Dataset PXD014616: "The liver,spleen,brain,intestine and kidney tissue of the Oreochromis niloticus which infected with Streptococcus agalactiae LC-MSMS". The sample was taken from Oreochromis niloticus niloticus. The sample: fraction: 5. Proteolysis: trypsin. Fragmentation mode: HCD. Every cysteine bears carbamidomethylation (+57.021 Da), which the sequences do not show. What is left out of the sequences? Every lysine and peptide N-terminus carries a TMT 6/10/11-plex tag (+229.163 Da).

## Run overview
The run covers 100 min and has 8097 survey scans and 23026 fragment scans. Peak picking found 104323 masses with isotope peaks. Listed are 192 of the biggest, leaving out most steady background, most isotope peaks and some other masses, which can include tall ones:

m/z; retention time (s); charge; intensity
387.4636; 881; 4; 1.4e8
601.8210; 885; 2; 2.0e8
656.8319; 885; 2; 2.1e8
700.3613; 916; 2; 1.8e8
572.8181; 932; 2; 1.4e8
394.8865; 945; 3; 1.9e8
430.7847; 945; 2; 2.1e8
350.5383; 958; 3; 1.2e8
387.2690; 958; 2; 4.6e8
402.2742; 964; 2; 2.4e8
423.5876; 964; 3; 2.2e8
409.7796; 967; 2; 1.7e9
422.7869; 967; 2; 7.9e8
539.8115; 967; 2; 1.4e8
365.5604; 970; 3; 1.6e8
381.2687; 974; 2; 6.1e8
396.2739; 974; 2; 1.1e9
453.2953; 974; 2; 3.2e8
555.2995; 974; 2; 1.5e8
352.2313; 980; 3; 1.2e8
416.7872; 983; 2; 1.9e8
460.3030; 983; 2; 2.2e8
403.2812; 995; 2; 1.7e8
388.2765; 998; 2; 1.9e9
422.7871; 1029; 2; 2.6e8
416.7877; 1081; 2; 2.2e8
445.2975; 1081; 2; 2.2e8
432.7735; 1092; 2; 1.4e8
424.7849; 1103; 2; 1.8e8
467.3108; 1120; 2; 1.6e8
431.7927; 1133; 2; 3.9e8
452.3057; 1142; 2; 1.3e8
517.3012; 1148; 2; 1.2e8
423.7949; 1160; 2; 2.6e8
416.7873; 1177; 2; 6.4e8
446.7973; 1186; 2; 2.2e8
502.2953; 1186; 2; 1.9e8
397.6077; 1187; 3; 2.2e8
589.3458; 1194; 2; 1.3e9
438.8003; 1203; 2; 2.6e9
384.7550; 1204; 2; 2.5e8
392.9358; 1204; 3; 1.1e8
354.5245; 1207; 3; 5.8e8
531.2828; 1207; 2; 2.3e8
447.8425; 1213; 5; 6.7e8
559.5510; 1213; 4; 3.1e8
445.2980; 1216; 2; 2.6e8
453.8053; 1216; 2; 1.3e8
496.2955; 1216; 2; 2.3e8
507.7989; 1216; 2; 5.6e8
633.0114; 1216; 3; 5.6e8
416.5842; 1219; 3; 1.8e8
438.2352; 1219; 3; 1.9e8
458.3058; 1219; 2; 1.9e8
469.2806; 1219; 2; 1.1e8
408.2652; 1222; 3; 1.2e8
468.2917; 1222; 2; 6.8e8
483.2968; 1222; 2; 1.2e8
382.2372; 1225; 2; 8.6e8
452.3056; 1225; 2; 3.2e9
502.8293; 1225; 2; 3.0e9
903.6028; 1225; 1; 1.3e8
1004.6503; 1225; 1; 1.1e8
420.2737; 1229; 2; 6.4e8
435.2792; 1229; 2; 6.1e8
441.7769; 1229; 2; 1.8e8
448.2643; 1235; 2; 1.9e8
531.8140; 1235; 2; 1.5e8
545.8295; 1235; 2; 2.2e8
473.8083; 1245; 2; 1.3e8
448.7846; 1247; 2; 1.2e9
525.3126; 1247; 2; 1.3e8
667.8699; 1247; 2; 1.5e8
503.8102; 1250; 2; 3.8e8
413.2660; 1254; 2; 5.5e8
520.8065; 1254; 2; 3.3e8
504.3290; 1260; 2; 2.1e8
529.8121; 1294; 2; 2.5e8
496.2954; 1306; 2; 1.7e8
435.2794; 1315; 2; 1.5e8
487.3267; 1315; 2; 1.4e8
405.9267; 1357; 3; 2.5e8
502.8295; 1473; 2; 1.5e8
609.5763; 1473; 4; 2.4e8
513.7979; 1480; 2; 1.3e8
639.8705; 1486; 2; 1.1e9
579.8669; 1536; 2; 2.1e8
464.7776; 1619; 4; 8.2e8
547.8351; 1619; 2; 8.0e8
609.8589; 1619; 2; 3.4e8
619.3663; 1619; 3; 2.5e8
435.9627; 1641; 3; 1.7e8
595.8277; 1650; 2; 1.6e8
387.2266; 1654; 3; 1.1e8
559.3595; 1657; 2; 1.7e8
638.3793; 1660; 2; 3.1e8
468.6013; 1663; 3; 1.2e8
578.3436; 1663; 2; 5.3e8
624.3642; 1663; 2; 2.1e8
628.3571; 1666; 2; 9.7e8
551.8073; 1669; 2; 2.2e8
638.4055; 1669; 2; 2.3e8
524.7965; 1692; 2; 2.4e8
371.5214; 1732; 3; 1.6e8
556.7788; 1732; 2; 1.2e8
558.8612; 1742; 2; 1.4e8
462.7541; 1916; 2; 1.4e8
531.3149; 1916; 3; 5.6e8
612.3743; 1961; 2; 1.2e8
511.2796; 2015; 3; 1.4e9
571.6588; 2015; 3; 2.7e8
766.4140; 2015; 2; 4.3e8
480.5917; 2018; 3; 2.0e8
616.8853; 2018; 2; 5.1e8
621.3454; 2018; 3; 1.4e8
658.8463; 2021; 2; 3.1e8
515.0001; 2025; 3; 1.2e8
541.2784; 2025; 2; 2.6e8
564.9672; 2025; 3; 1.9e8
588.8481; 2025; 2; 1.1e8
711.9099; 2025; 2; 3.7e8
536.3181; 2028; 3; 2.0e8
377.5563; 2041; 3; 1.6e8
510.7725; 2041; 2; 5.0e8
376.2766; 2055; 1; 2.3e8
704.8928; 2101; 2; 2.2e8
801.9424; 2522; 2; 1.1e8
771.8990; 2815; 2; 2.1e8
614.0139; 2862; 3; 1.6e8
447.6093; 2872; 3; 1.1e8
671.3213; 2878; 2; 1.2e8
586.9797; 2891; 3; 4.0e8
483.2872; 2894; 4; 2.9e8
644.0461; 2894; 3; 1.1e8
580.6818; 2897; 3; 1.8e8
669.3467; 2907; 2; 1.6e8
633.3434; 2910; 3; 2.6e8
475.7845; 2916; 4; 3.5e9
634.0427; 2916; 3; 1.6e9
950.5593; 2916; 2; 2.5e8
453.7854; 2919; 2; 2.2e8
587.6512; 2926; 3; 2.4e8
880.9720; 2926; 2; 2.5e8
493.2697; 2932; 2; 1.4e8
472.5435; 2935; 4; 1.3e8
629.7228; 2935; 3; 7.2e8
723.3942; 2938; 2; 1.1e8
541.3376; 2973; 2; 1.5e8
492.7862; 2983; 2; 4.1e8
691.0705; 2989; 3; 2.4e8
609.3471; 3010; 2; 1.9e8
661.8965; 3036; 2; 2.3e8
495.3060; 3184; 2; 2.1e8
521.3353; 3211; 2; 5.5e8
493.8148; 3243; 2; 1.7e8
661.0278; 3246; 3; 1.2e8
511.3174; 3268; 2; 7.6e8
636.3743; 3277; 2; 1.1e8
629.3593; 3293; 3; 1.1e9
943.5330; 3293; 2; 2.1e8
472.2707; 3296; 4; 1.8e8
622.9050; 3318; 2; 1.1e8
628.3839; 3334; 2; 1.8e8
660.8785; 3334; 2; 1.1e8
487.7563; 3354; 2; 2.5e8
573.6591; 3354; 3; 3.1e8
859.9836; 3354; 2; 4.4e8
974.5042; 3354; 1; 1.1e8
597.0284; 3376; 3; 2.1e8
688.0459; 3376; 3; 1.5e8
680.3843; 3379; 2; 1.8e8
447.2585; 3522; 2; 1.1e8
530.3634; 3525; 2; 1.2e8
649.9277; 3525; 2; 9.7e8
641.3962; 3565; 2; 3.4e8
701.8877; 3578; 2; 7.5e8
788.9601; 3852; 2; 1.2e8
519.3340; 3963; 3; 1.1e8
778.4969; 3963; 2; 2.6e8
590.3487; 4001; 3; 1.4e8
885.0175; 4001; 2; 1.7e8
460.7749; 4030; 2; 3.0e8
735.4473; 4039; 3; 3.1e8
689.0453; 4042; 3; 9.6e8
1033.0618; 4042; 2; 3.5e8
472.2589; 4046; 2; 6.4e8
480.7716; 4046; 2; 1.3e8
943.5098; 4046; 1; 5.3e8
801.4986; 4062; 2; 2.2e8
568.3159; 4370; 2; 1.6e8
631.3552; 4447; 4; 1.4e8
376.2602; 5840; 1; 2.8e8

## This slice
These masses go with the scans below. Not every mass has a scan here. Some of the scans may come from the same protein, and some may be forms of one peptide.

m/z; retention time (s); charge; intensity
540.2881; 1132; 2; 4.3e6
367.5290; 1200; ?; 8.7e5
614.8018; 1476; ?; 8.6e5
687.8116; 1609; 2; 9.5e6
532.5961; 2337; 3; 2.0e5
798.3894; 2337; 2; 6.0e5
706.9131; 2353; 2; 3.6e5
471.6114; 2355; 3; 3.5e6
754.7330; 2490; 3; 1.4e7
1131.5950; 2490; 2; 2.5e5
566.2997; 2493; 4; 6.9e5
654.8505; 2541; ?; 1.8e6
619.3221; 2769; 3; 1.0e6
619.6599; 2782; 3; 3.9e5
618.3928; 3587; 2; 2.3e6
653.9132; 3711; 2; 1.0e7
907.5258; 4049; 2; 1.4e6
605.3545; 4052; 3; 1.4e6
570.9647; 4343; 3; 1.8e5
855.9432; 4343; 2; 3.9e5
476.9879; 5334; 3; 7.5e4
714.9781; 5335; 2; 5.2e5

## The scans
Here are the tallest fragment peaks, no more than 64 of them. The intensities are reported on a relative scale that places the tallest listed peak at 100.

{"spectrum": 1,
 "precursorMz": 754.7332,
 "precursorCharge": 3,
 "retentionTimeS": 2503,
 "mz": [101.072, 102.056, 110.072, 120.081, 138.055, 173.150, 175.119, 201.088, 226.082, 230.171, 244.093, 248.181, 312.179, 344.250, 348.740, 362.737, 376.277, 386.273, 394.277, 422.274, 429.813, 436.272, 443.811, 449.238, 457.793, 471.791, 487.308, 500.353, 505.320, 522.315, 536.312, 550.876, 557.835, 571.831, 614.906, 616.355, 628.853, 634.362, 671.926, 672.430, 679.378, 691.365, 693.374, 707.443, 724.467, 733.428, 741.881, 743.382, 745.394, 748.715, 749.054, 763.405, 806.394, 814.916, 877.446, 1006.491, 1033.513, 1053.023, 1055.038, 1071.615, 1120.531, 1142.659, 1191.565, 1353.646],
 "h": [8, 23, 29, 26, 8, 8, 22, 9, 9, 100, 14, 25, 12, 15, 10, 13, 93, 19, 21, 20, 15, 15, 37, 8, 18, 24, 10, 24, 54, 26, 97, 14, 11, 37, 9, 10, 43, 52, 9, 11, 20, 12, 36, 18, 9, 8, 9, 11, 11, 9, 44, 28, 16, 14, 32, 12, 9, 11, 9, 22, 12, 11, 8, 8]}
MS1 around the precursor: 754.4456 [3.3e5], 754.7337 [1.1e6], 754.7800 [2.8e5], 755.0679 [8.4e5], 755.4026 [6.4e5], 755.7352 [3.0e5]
Candidate: RPLQFAEANENEEEK (0.99)
Peak assignments: tag ion at 230.171, b7(2+) at 536.312, y1 at 376.277, y2 at 505.320, y3 at 634.362, prec-NH3(3+) at 749.054, b9(2+) at 628.853, b8(2+) at 571.831, b10(2+) at 693.374, y5 at 877.446, y4 at 763.405, immonium F at 120.081, b6(2+) at 471.791, immonium E at 102.056, b7 at 1071.615, b1 at 386.273, b4-NH3 at 707.443, b5(2+) at 436.272, int NE at 244.093, b12(2+) at 814.916, b4(2+) at 362.737, y6 at 1006.491, y7 at 1120.531, b8 at 1142.659, y4-H2O at 745.394, y2-H2O at 487.308, y3-H2O at 616.355, int AE at 201.088, b11-NH3(2+) at 741.881, b4 at 724.467, int NE-H2O at 226.082, immonium Q at 101.072, y8 at 1191.565

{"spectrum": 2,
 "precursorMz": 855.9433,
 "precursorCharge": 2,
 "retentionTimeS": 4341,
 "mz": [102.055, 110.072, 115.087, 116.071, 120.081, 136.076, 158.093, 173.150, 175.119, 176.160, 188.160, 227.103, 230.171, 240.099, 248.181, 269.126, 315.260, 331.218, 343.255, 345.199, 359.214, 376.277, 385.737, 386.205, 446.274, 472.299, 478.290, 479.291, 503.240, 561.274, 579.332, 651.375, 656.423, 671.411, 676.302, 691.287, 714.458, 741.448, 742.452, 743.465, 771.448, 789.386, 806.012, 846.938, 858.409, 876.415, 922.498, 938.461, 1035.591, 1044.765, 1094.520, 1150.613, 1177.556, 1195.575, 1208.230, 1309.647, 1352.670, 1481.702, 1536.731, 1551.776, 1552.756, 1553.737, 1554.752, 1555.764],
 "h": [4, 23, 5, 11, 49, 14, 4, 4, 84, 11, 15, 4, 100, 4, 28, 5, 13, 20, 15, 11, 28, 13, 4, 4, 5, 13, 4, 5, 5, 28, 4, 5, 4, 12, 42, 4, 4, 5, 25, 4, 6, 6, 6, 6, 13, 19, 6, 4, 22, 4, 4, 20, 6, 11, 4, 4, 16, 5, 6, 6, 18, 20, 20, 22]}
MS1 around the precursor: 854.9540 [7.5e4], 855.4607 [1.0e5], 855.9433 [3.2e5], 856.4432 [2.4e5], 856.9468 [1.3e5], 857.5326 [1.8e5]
Candidate: ESDDISFATLVER (0.99)
Peak assignments: tag ion at 230.171, y1 at 175.119, immonium F at 120.081, b4 at 676.302, b1 at 359.214, b3 at 561.274, y9 at 1035.591, y10 at 1150.613, a1 at 331.218, b6 at 876.415, y12 at 1352.670, b6-H2O at 858.409, b9 at 1195.575, prec-H2O(2+) at 846.938, b9-H2O at 1177.556, b5 at 789.386, y8 at 922.498, immonium E at 102.055, y3-NH3 at 386.205, b8 at 1094.520, y1-NH3 at 158.093

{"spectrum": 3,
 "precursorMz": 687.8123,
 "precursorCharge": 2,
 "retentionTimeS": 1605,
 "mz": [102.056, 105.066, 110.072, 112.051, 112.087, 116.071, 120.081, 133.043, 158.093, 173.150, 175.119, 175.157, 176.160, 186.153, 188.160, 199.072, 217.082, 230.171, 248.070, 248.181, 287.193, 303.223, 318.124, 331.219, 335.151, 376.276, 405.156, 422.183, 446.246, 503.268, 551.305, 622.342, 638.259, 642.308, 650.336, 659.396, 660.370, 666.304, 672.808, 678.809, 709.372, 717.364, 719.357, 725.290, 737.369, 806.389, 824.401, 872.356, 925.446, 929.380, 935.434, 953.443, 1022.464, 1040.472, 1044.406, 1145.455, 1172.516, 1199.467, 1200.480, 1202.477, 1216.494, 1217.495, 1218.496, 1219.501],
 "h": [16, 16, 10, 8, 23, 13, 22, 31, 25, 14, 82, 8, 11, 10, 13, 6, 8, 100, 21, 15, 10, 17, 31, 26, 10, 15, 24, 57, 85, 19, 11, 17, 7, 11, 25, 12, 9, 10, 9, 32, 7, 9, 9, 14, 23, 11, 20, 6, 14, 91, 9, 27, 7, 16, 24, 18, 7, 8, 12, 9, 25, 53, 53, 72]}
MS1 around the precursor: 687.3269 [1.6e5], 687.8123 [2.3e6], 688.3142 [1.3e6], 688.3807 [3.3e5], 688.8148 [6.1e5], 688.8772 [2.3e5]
Candidate: TDGFSSESCR (0.99)
Peak assignments: tag ion at 230.171, y8 at 929.380, b2 at 446.246, y1 at 175.119, y3 at 422.183, prec-H2O(2+) at 678.809, immonium C(cam) at 133.043, y2-NH3 at 318.124, b7 at 953.443, b1 at 331.219, b4 at 650.336, y1-NH3 at 158.093, y3-NH3 at 405.156, y9 at 1044.406, b5 at 737.369, immonium R-NH3 at 112.087, immonium F at 120.081, int SC at 248.070, b6 at 824.401, b3 at 503.268, a4 at 622.342, a1 at 303.223, immonium E at 102.056, b8 at 1040.472, a7 at 925.446, y6 at 725.290, b6-H2O at 806.389, y2 at 335.151, b5-H2O at 719.357, b7-H2O at 935.434, int SE at 217.082, b8-H2O at 1022.464, y5 at 638.259, a5 at 709.372, int SE-H2O at 199.072, y7 at 872.356

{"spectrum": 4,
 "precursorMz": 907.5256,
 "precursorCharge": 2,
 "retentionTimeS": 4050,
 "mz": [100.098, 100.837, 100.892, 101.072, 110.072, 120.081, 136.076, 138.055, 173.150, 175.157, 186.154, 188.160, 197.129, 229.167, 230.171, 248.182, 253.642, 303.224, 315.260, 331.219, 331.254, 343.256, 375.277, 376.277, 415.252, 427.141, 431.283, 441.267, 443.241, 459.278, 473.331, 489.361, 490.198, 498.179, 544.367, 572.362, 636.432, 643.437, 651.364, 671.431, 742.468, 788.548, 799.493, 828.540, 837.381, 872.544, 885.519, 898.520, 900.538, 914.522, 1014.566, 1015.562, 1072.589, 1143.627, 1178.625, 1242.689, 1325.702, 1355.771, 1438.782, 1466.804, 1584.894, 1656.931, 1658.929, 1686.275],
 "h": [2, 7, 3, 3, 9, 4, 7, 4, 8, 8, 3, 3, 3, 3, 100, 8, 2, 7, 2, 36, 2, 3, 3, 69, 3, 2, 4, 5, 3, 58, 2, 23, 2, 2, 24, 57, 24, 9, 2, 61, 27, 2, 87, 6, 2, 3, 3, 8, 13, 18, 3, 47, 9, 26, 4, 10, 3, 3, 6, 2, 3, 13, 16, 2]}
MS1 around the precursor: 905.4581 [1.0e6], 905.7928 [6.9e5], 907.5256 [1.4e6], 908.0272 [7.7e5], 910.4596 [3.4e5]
Candidate: TQLVAGTN[Deamidated]YFIK (0.90)
Peak assignments: tag ion at 230.171, b6 at 799.493, y1 at 376.277, b4 at 671.431, b2 at 459.278, b3 at 572.362, b8 at 1015.562, b1 at 331.219, b5 at 742.468, y8 at 1143.627, a3 at 544.367, y3 at 636.432, y2 at 489.361, y5 at 914.522, b7 at 900.538, y9 at 1242.689, a4 at 643.437, y7 at 1072.589, prec-H2O(2+) at 898.520, a1 at 303.224, immonium Y at 136.076, b11 at 1438.782, b2-H2O at 441.267, b9 at 1178.625, immonium F at 120.081, a2 at 431.283, b10 at 1325.702, a7 at 872.544, immonium Q at 101.072, y10 at 1355.771, y11-NH3 at 1466.804

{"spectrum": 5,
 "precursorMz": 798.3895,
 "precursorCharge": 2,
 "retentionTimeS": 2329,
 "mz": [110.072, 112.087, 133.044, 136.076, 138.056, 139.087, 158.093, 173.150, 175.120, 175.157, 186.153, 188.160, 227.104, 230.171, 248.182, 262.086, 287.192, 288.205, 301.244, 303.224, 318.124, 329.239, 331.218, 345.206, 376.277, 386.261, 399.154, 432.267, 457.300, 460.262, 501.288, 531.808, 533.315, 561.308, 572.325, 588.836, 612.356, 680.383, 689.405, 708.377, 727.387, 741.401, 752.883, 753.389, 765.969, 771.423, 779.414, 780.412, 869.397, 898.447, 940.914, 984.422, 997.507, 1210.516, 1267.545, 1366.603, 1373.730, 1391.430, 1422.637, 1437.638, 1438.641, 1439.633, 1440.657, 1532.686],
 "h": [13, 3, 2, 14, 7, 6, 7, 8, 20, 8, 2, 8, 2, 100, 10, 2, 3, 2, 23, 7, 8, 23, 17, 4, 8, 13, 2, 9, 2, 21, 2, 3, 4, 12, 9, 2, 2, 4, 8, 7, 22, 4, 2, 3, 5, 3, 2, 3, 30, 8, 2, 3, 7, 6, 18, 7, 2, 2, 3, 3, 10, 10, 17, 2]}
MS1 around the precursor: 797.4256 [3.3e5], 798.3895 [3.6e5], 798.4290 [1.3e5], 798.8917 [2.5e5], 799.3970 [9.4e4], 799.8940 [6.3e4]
Candidate: VGPEDGNVYTCR (0.95)
Peak assignments: tag ion at 230.171, y7 at 869.397, a1 at 301.244, b1 at 329.239, b5 at 727.387, y1 at 175.120, y11 at 1267.545, immonium Y at 136.076, b2 at 386.261, y2-NH3 at 318.124, b7 at 898.447, y1-NH3 at 158.093, b8 at 997.507, y10 at 1210.516, immonium R-NH3 at 112.087, y8 at 984.422, int GPED at 399.154, immonium C(cam) at 133.044, b4 at 612.356

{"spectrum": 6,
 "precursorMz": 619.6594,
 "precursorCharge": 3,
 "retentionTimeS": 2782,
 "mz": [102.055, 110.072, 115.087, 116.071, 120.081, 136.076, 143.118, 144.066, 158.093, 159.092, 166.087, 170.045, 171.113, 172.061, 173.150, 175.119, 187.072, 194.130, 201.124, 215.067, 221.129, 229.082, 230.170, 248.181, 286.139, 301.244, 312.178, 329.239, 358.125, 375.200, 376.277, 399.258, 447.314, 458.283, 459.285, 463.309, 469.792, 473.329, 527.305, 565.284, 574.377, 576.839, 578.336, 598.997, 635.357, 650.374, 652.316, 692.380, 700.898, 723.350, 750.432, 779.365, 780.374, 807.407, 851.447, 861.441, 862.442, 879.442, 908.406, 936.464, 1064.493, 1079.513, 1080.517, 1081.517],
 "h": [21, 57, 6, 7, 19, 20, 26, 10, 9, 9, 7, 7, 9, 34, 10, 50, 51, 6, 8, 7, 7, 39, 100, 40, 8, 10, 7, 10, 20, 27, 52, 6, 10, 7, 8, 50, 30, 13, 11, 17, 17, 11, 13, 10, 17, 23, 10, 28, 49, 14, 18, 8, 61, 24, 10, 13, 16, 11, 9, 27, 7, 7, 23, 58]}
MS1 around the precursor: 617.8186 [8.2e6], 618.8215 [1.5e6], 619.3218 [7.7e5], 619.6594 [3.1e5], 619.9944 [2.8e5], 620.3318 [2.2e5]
Candidate: GYDSAGVGIDGGN[Deamidated]SK isolated at M+1 (0.90)
Peak assignments: tag ion at 230.170, b6 at 780.374, y1 at 376.277, y2 at 463.309, y5 at 692.380, b8 at 936.464, y6 at 807.407, immonium Y at 136.076, b3 at 565.284, y4 at 635.357, b5 at 723.350, y3 at 578.336, b7 at 879.442, b4 at 652.316, a7 at 851.447, int GID at 286.139

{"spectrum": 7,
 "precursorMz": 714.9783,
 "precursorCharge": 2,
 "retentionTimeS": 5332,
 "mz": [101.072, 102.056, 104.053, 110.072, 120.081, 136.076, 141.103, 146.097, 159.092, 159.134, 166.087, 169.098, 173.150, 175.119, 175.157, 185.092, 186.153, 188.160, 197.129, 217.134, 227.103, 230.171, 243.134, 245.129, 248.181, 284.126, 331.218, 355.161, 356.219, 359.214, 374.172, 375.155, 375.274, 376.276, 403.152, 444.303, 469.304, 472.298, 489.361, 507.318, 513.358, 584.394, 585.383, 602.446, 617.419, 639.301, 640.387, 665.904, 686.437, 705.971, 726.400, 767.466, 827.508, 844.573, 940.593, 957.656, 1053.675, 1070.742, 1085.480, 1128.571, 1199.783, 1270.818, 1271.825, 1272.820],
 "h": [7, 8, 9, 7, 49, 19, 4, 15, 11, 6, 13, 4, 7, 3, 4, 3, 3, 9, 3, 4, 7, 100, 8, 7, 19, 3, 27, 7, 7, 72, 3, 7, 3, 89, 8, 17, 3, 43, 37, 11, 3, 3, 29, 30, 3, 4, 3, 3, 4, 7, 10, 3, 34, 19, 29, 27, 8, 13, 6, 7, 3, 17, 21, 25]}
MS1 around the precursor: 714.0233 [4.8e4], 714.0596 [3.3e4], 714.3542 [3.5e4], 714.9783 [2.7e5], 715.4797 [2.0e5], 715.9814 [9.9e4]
Candidate: EILEILLK (0.95)
Peak assignments: tag ion at 230.171, y1 at 376.276, b1 at 359.214, b2 at 472.298, y2 at 489.361, b5 at 827.508, y3 at 602.446, b6 at 940.593, b3 at 585.383, a1 at 331.218, y6 at 957.656, y5 at 844.573, a2 at 444.303, y7 at 1070.742, immonium E at 102.056, b7 at 1053.675, int LE at 243.134, int ILE at 356.219, prec-H2O(2+) at 705.971, int ILEI at 469.304

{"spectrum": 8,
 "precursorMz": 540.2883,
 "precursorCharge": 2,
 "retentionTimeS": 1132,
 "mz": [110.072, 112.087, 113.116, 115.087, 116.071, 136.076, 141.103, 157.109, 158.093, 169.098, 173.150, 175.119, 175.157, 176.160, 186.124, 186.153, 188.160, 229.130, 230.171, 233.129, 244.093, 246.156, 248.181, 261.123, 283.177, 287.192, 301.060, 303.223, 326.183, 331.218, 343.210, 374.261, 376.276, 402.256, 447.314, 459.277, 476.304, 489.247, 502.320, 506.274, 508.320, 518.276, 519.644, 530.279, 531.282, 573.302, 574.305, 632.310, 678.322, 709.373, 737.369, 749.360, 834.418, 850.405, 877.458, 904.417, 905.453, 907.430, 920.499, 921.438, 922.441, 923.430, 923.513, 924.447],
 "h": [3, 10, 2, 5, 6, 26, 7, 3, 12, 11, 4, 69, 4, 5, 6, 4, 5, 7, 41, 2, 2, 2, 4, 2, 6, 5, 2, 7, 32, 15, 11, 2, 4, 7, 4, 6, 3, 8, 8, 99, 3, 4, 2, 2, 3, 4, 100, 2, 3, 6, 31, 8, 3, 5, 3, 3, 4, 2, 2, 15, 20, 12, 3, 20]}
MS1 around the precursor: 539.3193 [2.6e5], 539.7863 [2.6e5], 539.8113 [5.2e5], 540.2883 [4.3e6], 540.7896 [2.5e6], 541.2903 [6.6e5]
Candidate: TAGDYPAR (0.99)
Peak assignments: b4 at 574.305, y4 at 506.274, y1 at 175.119, tag ion at 230.171, y3-NH3 at 326.183, b5 at 737.369, immonium Y at 136.076, b1 at 331.218, y1-NH3 at 158.093, y3 at 343.210, int PA at 169.098, immonium R-NH3 at 112.087, y4-NH3 at 489.247, y7 at 749.360, int PA-CO at 141.103, y2-NH3 at 229.130, b2 at 402.256, a1 at 303.223, b3 at 459.277, a5 at 709.373, b7 at 905.453, prec-H2O(2+) at 531.282, b6 at 834.418, y6 at 678.322, y1-H2O at 157.109, a7 at 877.458, int YP at 261.123, int AGD at 244.093, a2 at 374.261, int YP-CO at 233.129, y2 at 246.156

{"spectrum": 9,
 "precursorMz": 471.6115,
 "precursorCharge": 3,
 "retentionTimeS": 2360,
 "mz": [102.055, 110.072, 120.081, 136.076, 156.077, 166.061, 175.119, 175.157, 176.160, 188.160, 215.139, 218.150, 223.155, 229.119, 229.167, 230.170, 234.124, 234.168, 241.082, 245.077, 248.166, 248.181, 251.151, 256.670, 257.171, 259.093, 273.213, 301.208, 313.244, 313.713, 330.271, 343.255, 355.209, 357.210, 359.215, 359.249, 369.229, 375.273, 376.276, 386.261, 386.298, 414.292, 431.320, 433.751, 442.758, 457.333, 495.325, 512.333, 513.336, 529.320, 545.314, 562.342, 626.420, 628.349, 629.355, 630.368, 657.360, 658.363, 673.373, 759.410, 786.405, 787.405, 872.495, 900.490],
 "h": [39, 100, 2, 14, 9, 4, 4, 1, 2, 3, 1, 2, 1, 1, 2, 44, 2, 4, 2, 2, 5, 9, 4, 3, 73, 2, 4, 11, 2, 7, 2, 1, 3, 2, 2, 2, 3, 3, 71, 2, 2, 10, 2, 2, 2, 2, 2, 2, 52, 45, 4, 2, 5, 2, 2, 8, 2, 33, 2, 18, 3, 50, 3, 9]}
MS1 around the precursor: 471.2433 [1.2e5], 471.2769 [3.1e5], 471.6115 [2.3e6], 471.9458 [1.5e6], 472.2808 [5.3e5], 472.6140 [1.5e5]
Candidate: ALDEEIHK (0.99)
Peak assignments: immonium H at 110.072, y2(2+) at 257.171, y1 at 376.276, y2 at 513.336, b5 at 787.405, b3 at 529.320, tag ion at 230.170, immonium E at 102.055, b4 at 658.363, a5 at 759.410, b1 at 301.208, b2 at 414.292, b6 at 900.490, a4 at 630.368, y3(2+) at 313.713, y3 at 626.420, int IH at 251.151, a1 at 273.213, a6 at 872.495, y4-H2O(2+) at 369.229, y5-H2O(2+) at 433.751, int EE at 259.093, int DE at 245.077, y2-H2O at 495.325, int EE-H2O at 241.082, y1-NH3 at 359.249, y5(2+) at 442.758, a2 at 386.298, int LD at 229.119, int IH-CO at 223.155

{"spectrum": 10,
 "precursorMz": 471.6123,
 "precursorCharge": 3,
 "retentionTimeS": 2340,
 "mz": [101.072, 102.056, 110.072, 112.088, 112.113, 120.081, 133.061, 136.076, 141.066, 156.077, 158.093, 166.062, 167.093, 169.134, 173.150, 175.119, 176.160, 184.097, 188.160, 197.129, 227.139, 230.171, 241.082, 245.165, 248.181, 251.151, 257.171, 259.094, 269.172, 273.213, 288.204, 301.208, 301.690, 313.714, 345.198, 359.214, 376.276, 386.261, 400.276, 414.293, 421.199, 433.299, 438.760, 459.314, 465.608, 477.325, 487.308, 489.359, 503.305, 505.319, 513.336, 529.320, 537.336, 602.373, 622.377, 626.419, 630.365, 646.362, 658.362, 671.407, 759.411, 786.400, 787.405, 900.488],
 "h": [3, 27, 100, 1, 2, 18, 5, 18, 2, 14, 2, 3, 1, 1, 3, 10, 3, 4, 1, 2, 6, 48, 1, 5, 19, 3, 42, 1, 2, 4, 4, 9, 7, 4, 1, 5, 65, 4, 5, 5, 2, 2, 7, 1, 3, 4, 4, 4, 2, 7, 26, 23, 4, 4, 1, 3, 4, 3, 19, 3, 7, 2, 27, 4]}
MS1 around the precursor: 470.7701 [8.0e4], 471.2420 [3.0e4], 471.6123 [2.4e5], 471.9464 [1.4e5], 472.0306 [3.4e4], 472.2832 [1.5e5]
Same precursor as scan 9 and at about the same time. Recurring here: scan 9's b4, b5, b6, y1, y2, y2(2+), y3 and y3(2+).
Candidate: ALDEEIHK (0.99)
Peak assignments: immonium H at 110.072, y1 at 376.276, tag ion at 230.171, y2(2+) at 257.171, b5 at 787.405, immonium E at 102.056, y2 at 513.336, b3 at 529.320, b4 at 658.362, b1 at 301.208, a5 at 759.411, b2 at 414.293, b6 at 900.488, a1 at 273.213, a4 at 630.365, y3(2+) at 313.714, prec-H2O(3+) at 465.608, y3 at 626.419, int IH at 251.151, int EE-H2O at 241.082, int EE at 259.094

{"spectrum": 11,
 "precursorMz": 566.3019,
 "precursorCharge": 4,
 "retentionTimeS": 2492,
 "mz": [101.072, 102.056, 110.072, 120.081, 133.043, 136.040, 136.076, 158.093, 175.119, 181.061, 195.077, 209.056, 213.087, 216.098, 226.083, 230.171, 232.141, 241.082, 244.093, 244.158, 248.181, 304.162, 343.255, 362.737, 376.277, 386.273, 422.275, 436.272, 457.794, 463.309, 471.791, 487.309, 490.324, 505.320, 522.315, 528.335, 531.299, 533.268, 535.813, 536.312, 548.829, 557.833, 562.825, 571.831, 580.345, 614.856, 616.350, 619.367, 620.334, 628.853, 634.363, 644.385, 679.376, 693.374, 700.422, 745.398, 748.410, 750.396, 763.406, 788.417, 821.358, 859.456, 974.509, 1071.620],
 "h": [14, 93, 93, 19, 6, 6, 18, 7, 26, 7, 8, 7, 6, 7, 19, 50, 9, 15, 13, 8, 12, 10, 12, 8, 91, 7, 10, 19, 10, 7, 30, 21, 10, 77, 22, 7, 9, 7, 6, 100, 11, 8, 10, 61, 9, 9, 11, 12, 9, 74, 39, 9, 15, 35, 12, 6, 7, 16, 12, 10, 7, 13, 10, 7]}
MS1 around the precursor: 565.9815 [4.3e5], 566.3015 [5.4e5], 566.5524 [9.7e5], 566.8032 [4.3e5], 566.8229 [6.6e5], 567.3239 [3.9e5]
Same neutral mass as scan 1, in a different charge state and at about the same time. Shared peaks include scan 1's b7(2+), b8(2+), b9(2+), b10(2+), y1, y2, y3 and y4.
Candidate: RPLQFAEANENEEEK (0.99)
Peak assignments: b7(2+) at 536.312, immonium E at 102.056, y1 at 376.277, y2 at 505.320, b9(2+) at 628.853, b8(2+) at 571.831, tag ion at 230.171, y3 at 634.363, b10(2+) at 693.374, b6(2+) at 471.791, y2-H2O at 487.309, int NE-H2O at 226.083, b5(2+) at 436.272, immonium F at 120.081, b11(2+) at 750.396, immonium Q at 101.072, int NE at 244.093, y4 at 763.406, y3-H2O at 616.350, b8-H2O(2+) at 562.825, b9-NH3(2+) at 620.334, y2-H2O(2+) at 244.158, b4(2+) at 362.737, int NE-CO at 216.098, b7 at 1071.620, b1 at 386.273, y4-H2O at 745.398

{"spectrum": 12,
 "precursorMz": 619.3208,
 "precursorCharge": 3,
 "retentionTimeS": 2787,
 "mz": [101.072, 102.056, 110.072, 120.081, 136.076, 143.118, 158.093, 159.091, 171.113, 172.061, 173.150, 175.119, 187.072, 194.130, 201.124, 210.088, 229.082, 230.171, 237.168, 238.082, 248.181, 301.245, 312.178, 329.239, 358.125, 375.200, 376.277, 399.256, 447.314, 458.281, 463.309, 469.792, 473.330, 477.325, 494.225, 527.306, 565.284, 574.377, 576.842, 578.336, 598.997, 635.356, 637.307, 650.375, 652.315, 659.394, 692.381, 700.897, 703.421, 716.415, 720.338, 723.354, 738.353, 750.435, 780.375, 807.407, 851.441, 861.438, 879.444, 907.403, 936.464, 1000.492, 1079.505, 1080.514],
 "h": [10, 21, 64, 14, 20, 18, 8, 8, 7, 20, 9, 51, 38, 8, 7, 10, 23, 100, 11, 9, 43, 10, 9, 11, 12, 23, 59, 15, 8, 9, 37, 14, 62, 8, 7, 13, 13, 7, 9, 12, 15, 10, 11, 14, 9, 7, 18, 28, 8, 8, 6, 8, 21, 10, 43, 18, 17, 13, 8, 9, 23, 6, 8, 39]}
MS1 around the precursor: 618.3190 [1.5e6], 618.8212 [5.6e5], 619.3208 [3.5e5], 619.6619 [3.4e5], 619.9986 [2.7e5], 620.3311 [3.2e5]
Candidate: GYDSAGVGIDGGN[Deamidated]SK (0.99)
Peak assignments: tag ion at 230.171, y1 at 376.277, b6 at 780.375, y2 at 463.309, b8 at 936.464, immonium Y at 136.076, y6 at 807.407, y5 at 692.381, b3 at 565.284, b7-H2O at 861.438, y3 at 578.336, y4 at 635.356, b4 at 652.315, b5 at 723.354, b7 at 879.444

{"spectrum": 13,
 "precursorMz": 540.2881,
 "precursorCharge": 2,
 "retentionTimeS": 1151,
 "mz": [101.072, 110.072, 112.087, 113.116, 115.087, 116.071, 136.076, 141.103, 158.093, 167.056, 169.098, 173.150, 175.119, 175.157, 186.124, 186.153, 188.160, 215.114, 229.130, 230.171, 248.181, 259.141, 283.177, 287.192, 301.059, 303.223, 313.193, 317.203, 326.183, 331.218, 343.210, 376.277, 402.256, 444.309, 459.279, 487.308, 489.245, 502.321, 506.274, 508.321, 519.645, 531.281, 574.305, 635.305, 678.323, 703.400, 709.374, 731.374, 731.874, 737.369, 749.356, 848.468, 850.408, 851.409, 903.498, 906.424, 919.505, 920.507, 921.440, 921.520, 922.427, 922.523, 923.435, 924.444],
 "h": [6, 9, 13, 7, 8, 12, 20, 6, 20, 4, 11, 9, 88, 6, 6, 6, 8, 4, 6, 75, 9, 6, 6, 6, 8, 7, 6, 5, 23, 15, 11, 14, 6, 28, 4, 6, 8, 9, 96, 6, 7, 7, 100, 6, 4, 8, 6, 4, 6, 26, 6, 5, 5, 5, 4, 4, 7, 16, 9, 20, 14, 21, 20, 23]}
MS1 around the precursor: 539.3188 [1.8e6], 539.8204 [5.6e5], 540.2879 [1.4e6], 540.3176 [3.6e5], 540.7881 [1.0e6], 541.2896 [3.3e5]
Same precursor as scan 8 and at about the same time. The peaks in common include scan 8's b3, b4, b5, y1, y3, y4, y6 and y7.
Candidate: TAGDYPAR (0.99)
Peak assignments: b4 at 574.305, y4 at 506.274, y1 at 175.119, tag ion at 230.171, b5 at 737.369, y3-NH3 at 326.183, y1-NH3 at 158.093, immonium Y at 136.076, b1 at 331.218, immonium R-NH3 at 112.087, int PA at 169.098, y3 at 343.210, y4-NH3 at 489.245, prec-H2O(2+) at 531.281, a1 at 303.223, int PA-CO at 141.103, y7 at 749.356, y2-NH3 at 229.130, b2 at 402.256, a5 at 709.374, y6 at 678.323, b3 at 459.279

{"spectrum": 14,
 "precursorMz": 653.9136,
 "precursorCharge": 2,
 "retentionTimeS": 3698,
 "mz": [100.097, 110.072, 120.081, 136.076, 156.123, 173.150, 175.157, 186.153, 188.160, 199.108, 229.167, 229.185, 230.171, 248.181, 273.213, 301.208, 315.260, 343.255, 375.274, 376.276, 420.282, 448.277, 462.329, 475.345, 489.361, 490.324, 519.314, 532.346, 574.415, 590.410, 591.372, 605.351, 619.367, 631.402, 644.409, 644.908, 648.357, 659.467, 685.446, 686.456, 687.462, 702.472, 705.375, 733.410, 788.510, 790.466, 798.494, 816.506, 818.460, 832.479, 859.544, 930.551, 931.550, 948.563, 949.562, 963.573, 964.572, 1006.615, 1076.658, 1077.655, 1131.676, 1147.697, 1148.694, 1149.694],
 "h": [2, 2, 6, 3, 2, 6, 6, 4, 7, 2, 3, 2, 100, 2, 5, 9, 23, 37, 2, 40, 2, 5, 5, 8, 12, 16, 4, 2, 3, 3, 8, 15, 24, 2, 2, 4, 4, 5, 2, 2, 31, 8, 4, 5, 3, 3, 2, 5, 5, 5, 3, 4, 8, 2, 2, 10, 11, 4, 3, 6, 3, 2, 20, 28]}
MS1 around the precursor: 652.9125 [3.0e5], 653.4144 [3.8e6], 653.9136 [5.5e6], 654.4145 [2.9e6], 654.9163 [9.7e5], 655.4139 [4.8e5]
Candidate: AFAEGILK (0.99)
Peak assignments: tag ion at 230.171, y1 at 376.276, y2 at 489.361, b1 at 301.208, b7 at 931.550, immonium F at 120.081, y4 at 659.467, b2 at 448.277, b6 at 818.460, a1 at 273.213, b4 at 648.357, b5 at 705.375, b3 at 519.314, prec-H2O(2+) at 644.908, y7 at 1006.615, y6 at 859.544, y5 at 788.510, a6 at 790.466, a2 at 420.282
Looks chimeric with: LFEPTIK [z=2] - b2 at 490.324, y3 at 590.410, b3 at 619.367, y4 at 687.462, y5 at 816.506, b6 at 930.551, y6 at 963.573

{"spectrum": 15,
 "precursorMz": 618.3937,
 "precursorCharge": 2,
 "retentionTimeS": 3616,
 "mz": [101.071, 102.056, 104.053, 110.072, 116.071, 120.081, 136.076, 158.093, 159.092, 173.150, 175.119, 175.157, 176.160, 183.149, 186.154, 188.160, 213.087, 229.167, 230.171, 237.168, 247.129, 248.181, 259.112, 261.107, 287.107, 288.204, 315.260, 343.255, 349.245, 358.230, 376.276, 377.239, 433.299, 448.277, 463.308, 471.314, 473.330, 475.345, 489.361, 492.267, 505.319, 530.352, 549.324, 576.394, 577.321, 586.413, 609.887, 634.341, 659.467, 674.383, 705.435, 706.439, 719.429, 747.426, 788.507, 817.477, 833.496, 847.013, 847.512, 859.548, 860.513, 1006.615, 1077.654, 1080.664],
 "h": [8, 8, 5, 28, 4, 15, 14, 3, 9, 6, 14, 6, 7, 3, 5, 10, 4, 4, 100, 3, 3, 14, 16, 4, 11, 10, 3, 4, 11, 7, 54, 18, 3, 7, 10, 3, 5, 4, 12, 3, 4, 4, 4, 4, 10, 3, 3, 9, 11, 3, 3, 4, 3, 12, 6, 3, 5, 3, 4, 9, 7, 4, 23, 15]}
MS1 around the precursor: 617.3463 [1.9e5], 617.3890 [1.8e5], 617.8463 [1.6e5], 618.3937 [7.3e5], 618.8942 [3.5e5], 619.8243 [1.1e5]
Compared with scan 14, the neutral mass is about 71.04 Da lighter. Shared peaks include that scan's y1, y2, y4, y5 and y6. Moved by the same mass: that scan's b2 to 377.239 (b1 here), b3 to 448.277 (b2 here), b4 to 577.321 (b3 here), b5 to 634.341 (b4 here), b6 to 747.426 (b5 here).
Candidate: FAEGILK (0.99)
Peak assignments: tag ion at 230.171, y1 at 376.276, b1 at 377.239, immonium F at 120.081, y2 at 489.361, b5 at 747.426, a1 at 349.245, y4 at 659.467, b3 at 577.321, y6 at 859.548, b4 at 634.341, immonium E at 102.056, b6 at 860.513, b2 at 448.277, y5 at 788.507, a3 at 549.324, a5 at 719.429

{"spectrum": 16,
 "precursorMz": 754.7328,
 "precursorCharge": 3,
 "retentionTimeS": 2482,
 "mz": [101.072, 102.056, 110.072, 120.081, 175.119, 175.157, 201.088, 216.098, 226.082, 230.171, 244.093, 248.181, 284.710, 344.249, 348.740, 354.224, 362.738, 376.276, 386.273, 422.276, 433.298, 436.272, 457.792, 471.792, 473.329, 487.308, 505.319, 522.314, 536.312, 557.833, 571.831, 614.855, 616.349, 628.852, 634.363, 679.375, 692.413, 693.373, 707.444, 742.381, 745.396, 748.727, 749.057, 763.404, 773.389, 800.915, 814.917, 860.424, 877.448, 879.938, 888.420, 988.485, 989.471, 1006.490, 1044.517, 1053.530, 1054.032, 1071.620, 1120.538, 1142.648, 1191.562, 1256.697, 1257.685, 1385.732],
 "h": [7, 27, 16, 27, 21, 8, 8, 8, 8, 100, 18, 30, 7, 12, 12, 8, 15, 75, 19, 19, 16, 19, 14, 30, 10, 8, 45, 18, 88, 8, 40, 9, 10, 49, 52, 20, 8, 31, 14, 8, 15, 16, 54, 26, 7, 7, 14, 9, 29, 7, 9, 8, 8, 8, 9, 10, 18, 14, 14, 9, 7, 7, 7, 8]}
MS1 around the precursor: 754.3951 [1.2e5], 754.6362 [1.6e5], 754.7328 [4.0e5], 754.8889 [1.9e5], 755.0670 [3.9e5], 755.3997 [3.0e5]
Same precursor as scan 1 and at about the same time. Recurring here: that scan's y1, y2, y3, y4, y5, y6, y7 and y8.
Candidate: RPLQFAEANENEEEK (0.99)
Peak assignments: tag ion at 230.171, b7(2+) at 536.312, y1 at 376.276, prec-NH3(3+) at 749.057, y3 at 634.363, b9(2+) at 628.852, y2 at 505.319, b8(2+) at 571.831, b10(2+) at 693.373, b6(2+) at 471.792, y5 at 877.448, immonium E at 102.056, immonium F at 120.081, y4 at 763.404, b1 at 386.273, b5(2+) at 436.272, int NE at 244.093, prec-H2O(3+) at 748.727, b4(2+) at 362.738, y4-H2O at 745.396, b7 at 1071.620, y7 at 1120.538, b4-NH3 at 707.444, b12(2+) at 814.917, y3-H2O at 616.349, y5-NH3 at 860.424, b8 at 1142.648, y6 at 1006.490, int NE-CO at 216.098, b10 at 1385.732, int NE-H2O at 226.082, y6-NH3 at 989.471, y6-H2O at 988.485, b4-NH3(2+) at 354.224, y2-H2O at 487.308, int AE at 201.088, y8 at 1191.562, b9 at 1256.697, immonium Q at 101.072

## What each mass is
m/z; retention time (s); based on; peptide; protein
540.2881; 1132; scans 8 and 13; TAGDYPAR; GFPT1
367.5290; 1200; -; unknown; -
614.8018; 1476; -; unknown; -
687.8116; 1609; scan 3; TDGFSSESCR; CAPNS1
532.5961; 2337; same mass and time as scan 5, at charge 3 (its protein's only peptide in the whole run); VGPEDGNVYTCR; Myosin, light chain kinase 5 (I3IY31) (rests on one peptide)
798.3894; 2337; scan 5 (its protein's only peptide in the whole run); VGPEDGNVYTCR; Myosin, light chain kinase 5 (I3IY31) (rests on one peptide)
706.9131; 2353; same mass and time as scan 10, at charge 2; ALDEEIHK; GFPT1
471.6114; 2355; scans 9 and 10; ALDEEIHK; GFPT1
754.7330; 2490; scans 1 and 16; RPLQFAEANENEEEK; CAPNS1
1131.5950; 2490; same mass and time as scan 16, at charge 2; RPLQFAEANENEEEK; CAPNS1
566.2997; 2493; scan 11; RPLQFAEANENEEEK; CAPNS1
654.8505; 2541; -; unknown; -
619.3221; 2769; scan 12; GYDSAGVGIDGGN[Deamidated]SK; GFPT1
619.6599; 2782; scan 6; GYDSAGVGIDGGN[Deamidated]SK isolated at M+1; GFPT1
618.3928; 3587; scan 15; FAEGILK; Zgc:64106 (I3KX48)
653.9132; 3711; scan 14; AFAEGILK; Zgc:64106 (I3KX48)
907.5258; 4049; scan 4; TQLVAGTN[Deamidated]YFIK; Cystatin-B (A0A669CGK0)
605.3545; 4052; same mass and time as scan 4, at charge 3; TQLVAGTN[Deamidated]YFIK; Cystatin-B (A0A669CGK0)
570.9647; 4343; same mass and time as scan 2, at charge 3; ESDDISFATLVER; GFPT1
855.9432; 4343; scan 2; ESDDISFATLVER; GFPT1
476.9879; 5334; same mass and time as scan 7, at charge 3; EILEILLK; GFPT1
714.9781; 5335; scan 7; EILEILLK; GFPT1

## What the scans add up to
- Scans 1, 3, 11 and 16: 2 peptides of Calpain, small subunit 1 b (CAPNS1, I3IY74). These scans cover residues 33-47 and 84-93 of its 216 residues.
- Scans 2, 6, 7, 8, 9, 10, 12 and 13: 5 peptides of glutamine--fructose-6-phosphate transaminase (isomerizing) (GFPT1, I3K0Q8). These scans cover residues 18-25, 34-48, 68-75, 164-176 and 299-306 of its 716 residues.
- Scans 14 and 15: 2 peptides of Zgc:64106 (zgc:64106, I3KX48). These scans cover residues 111-118 of its 322 residues.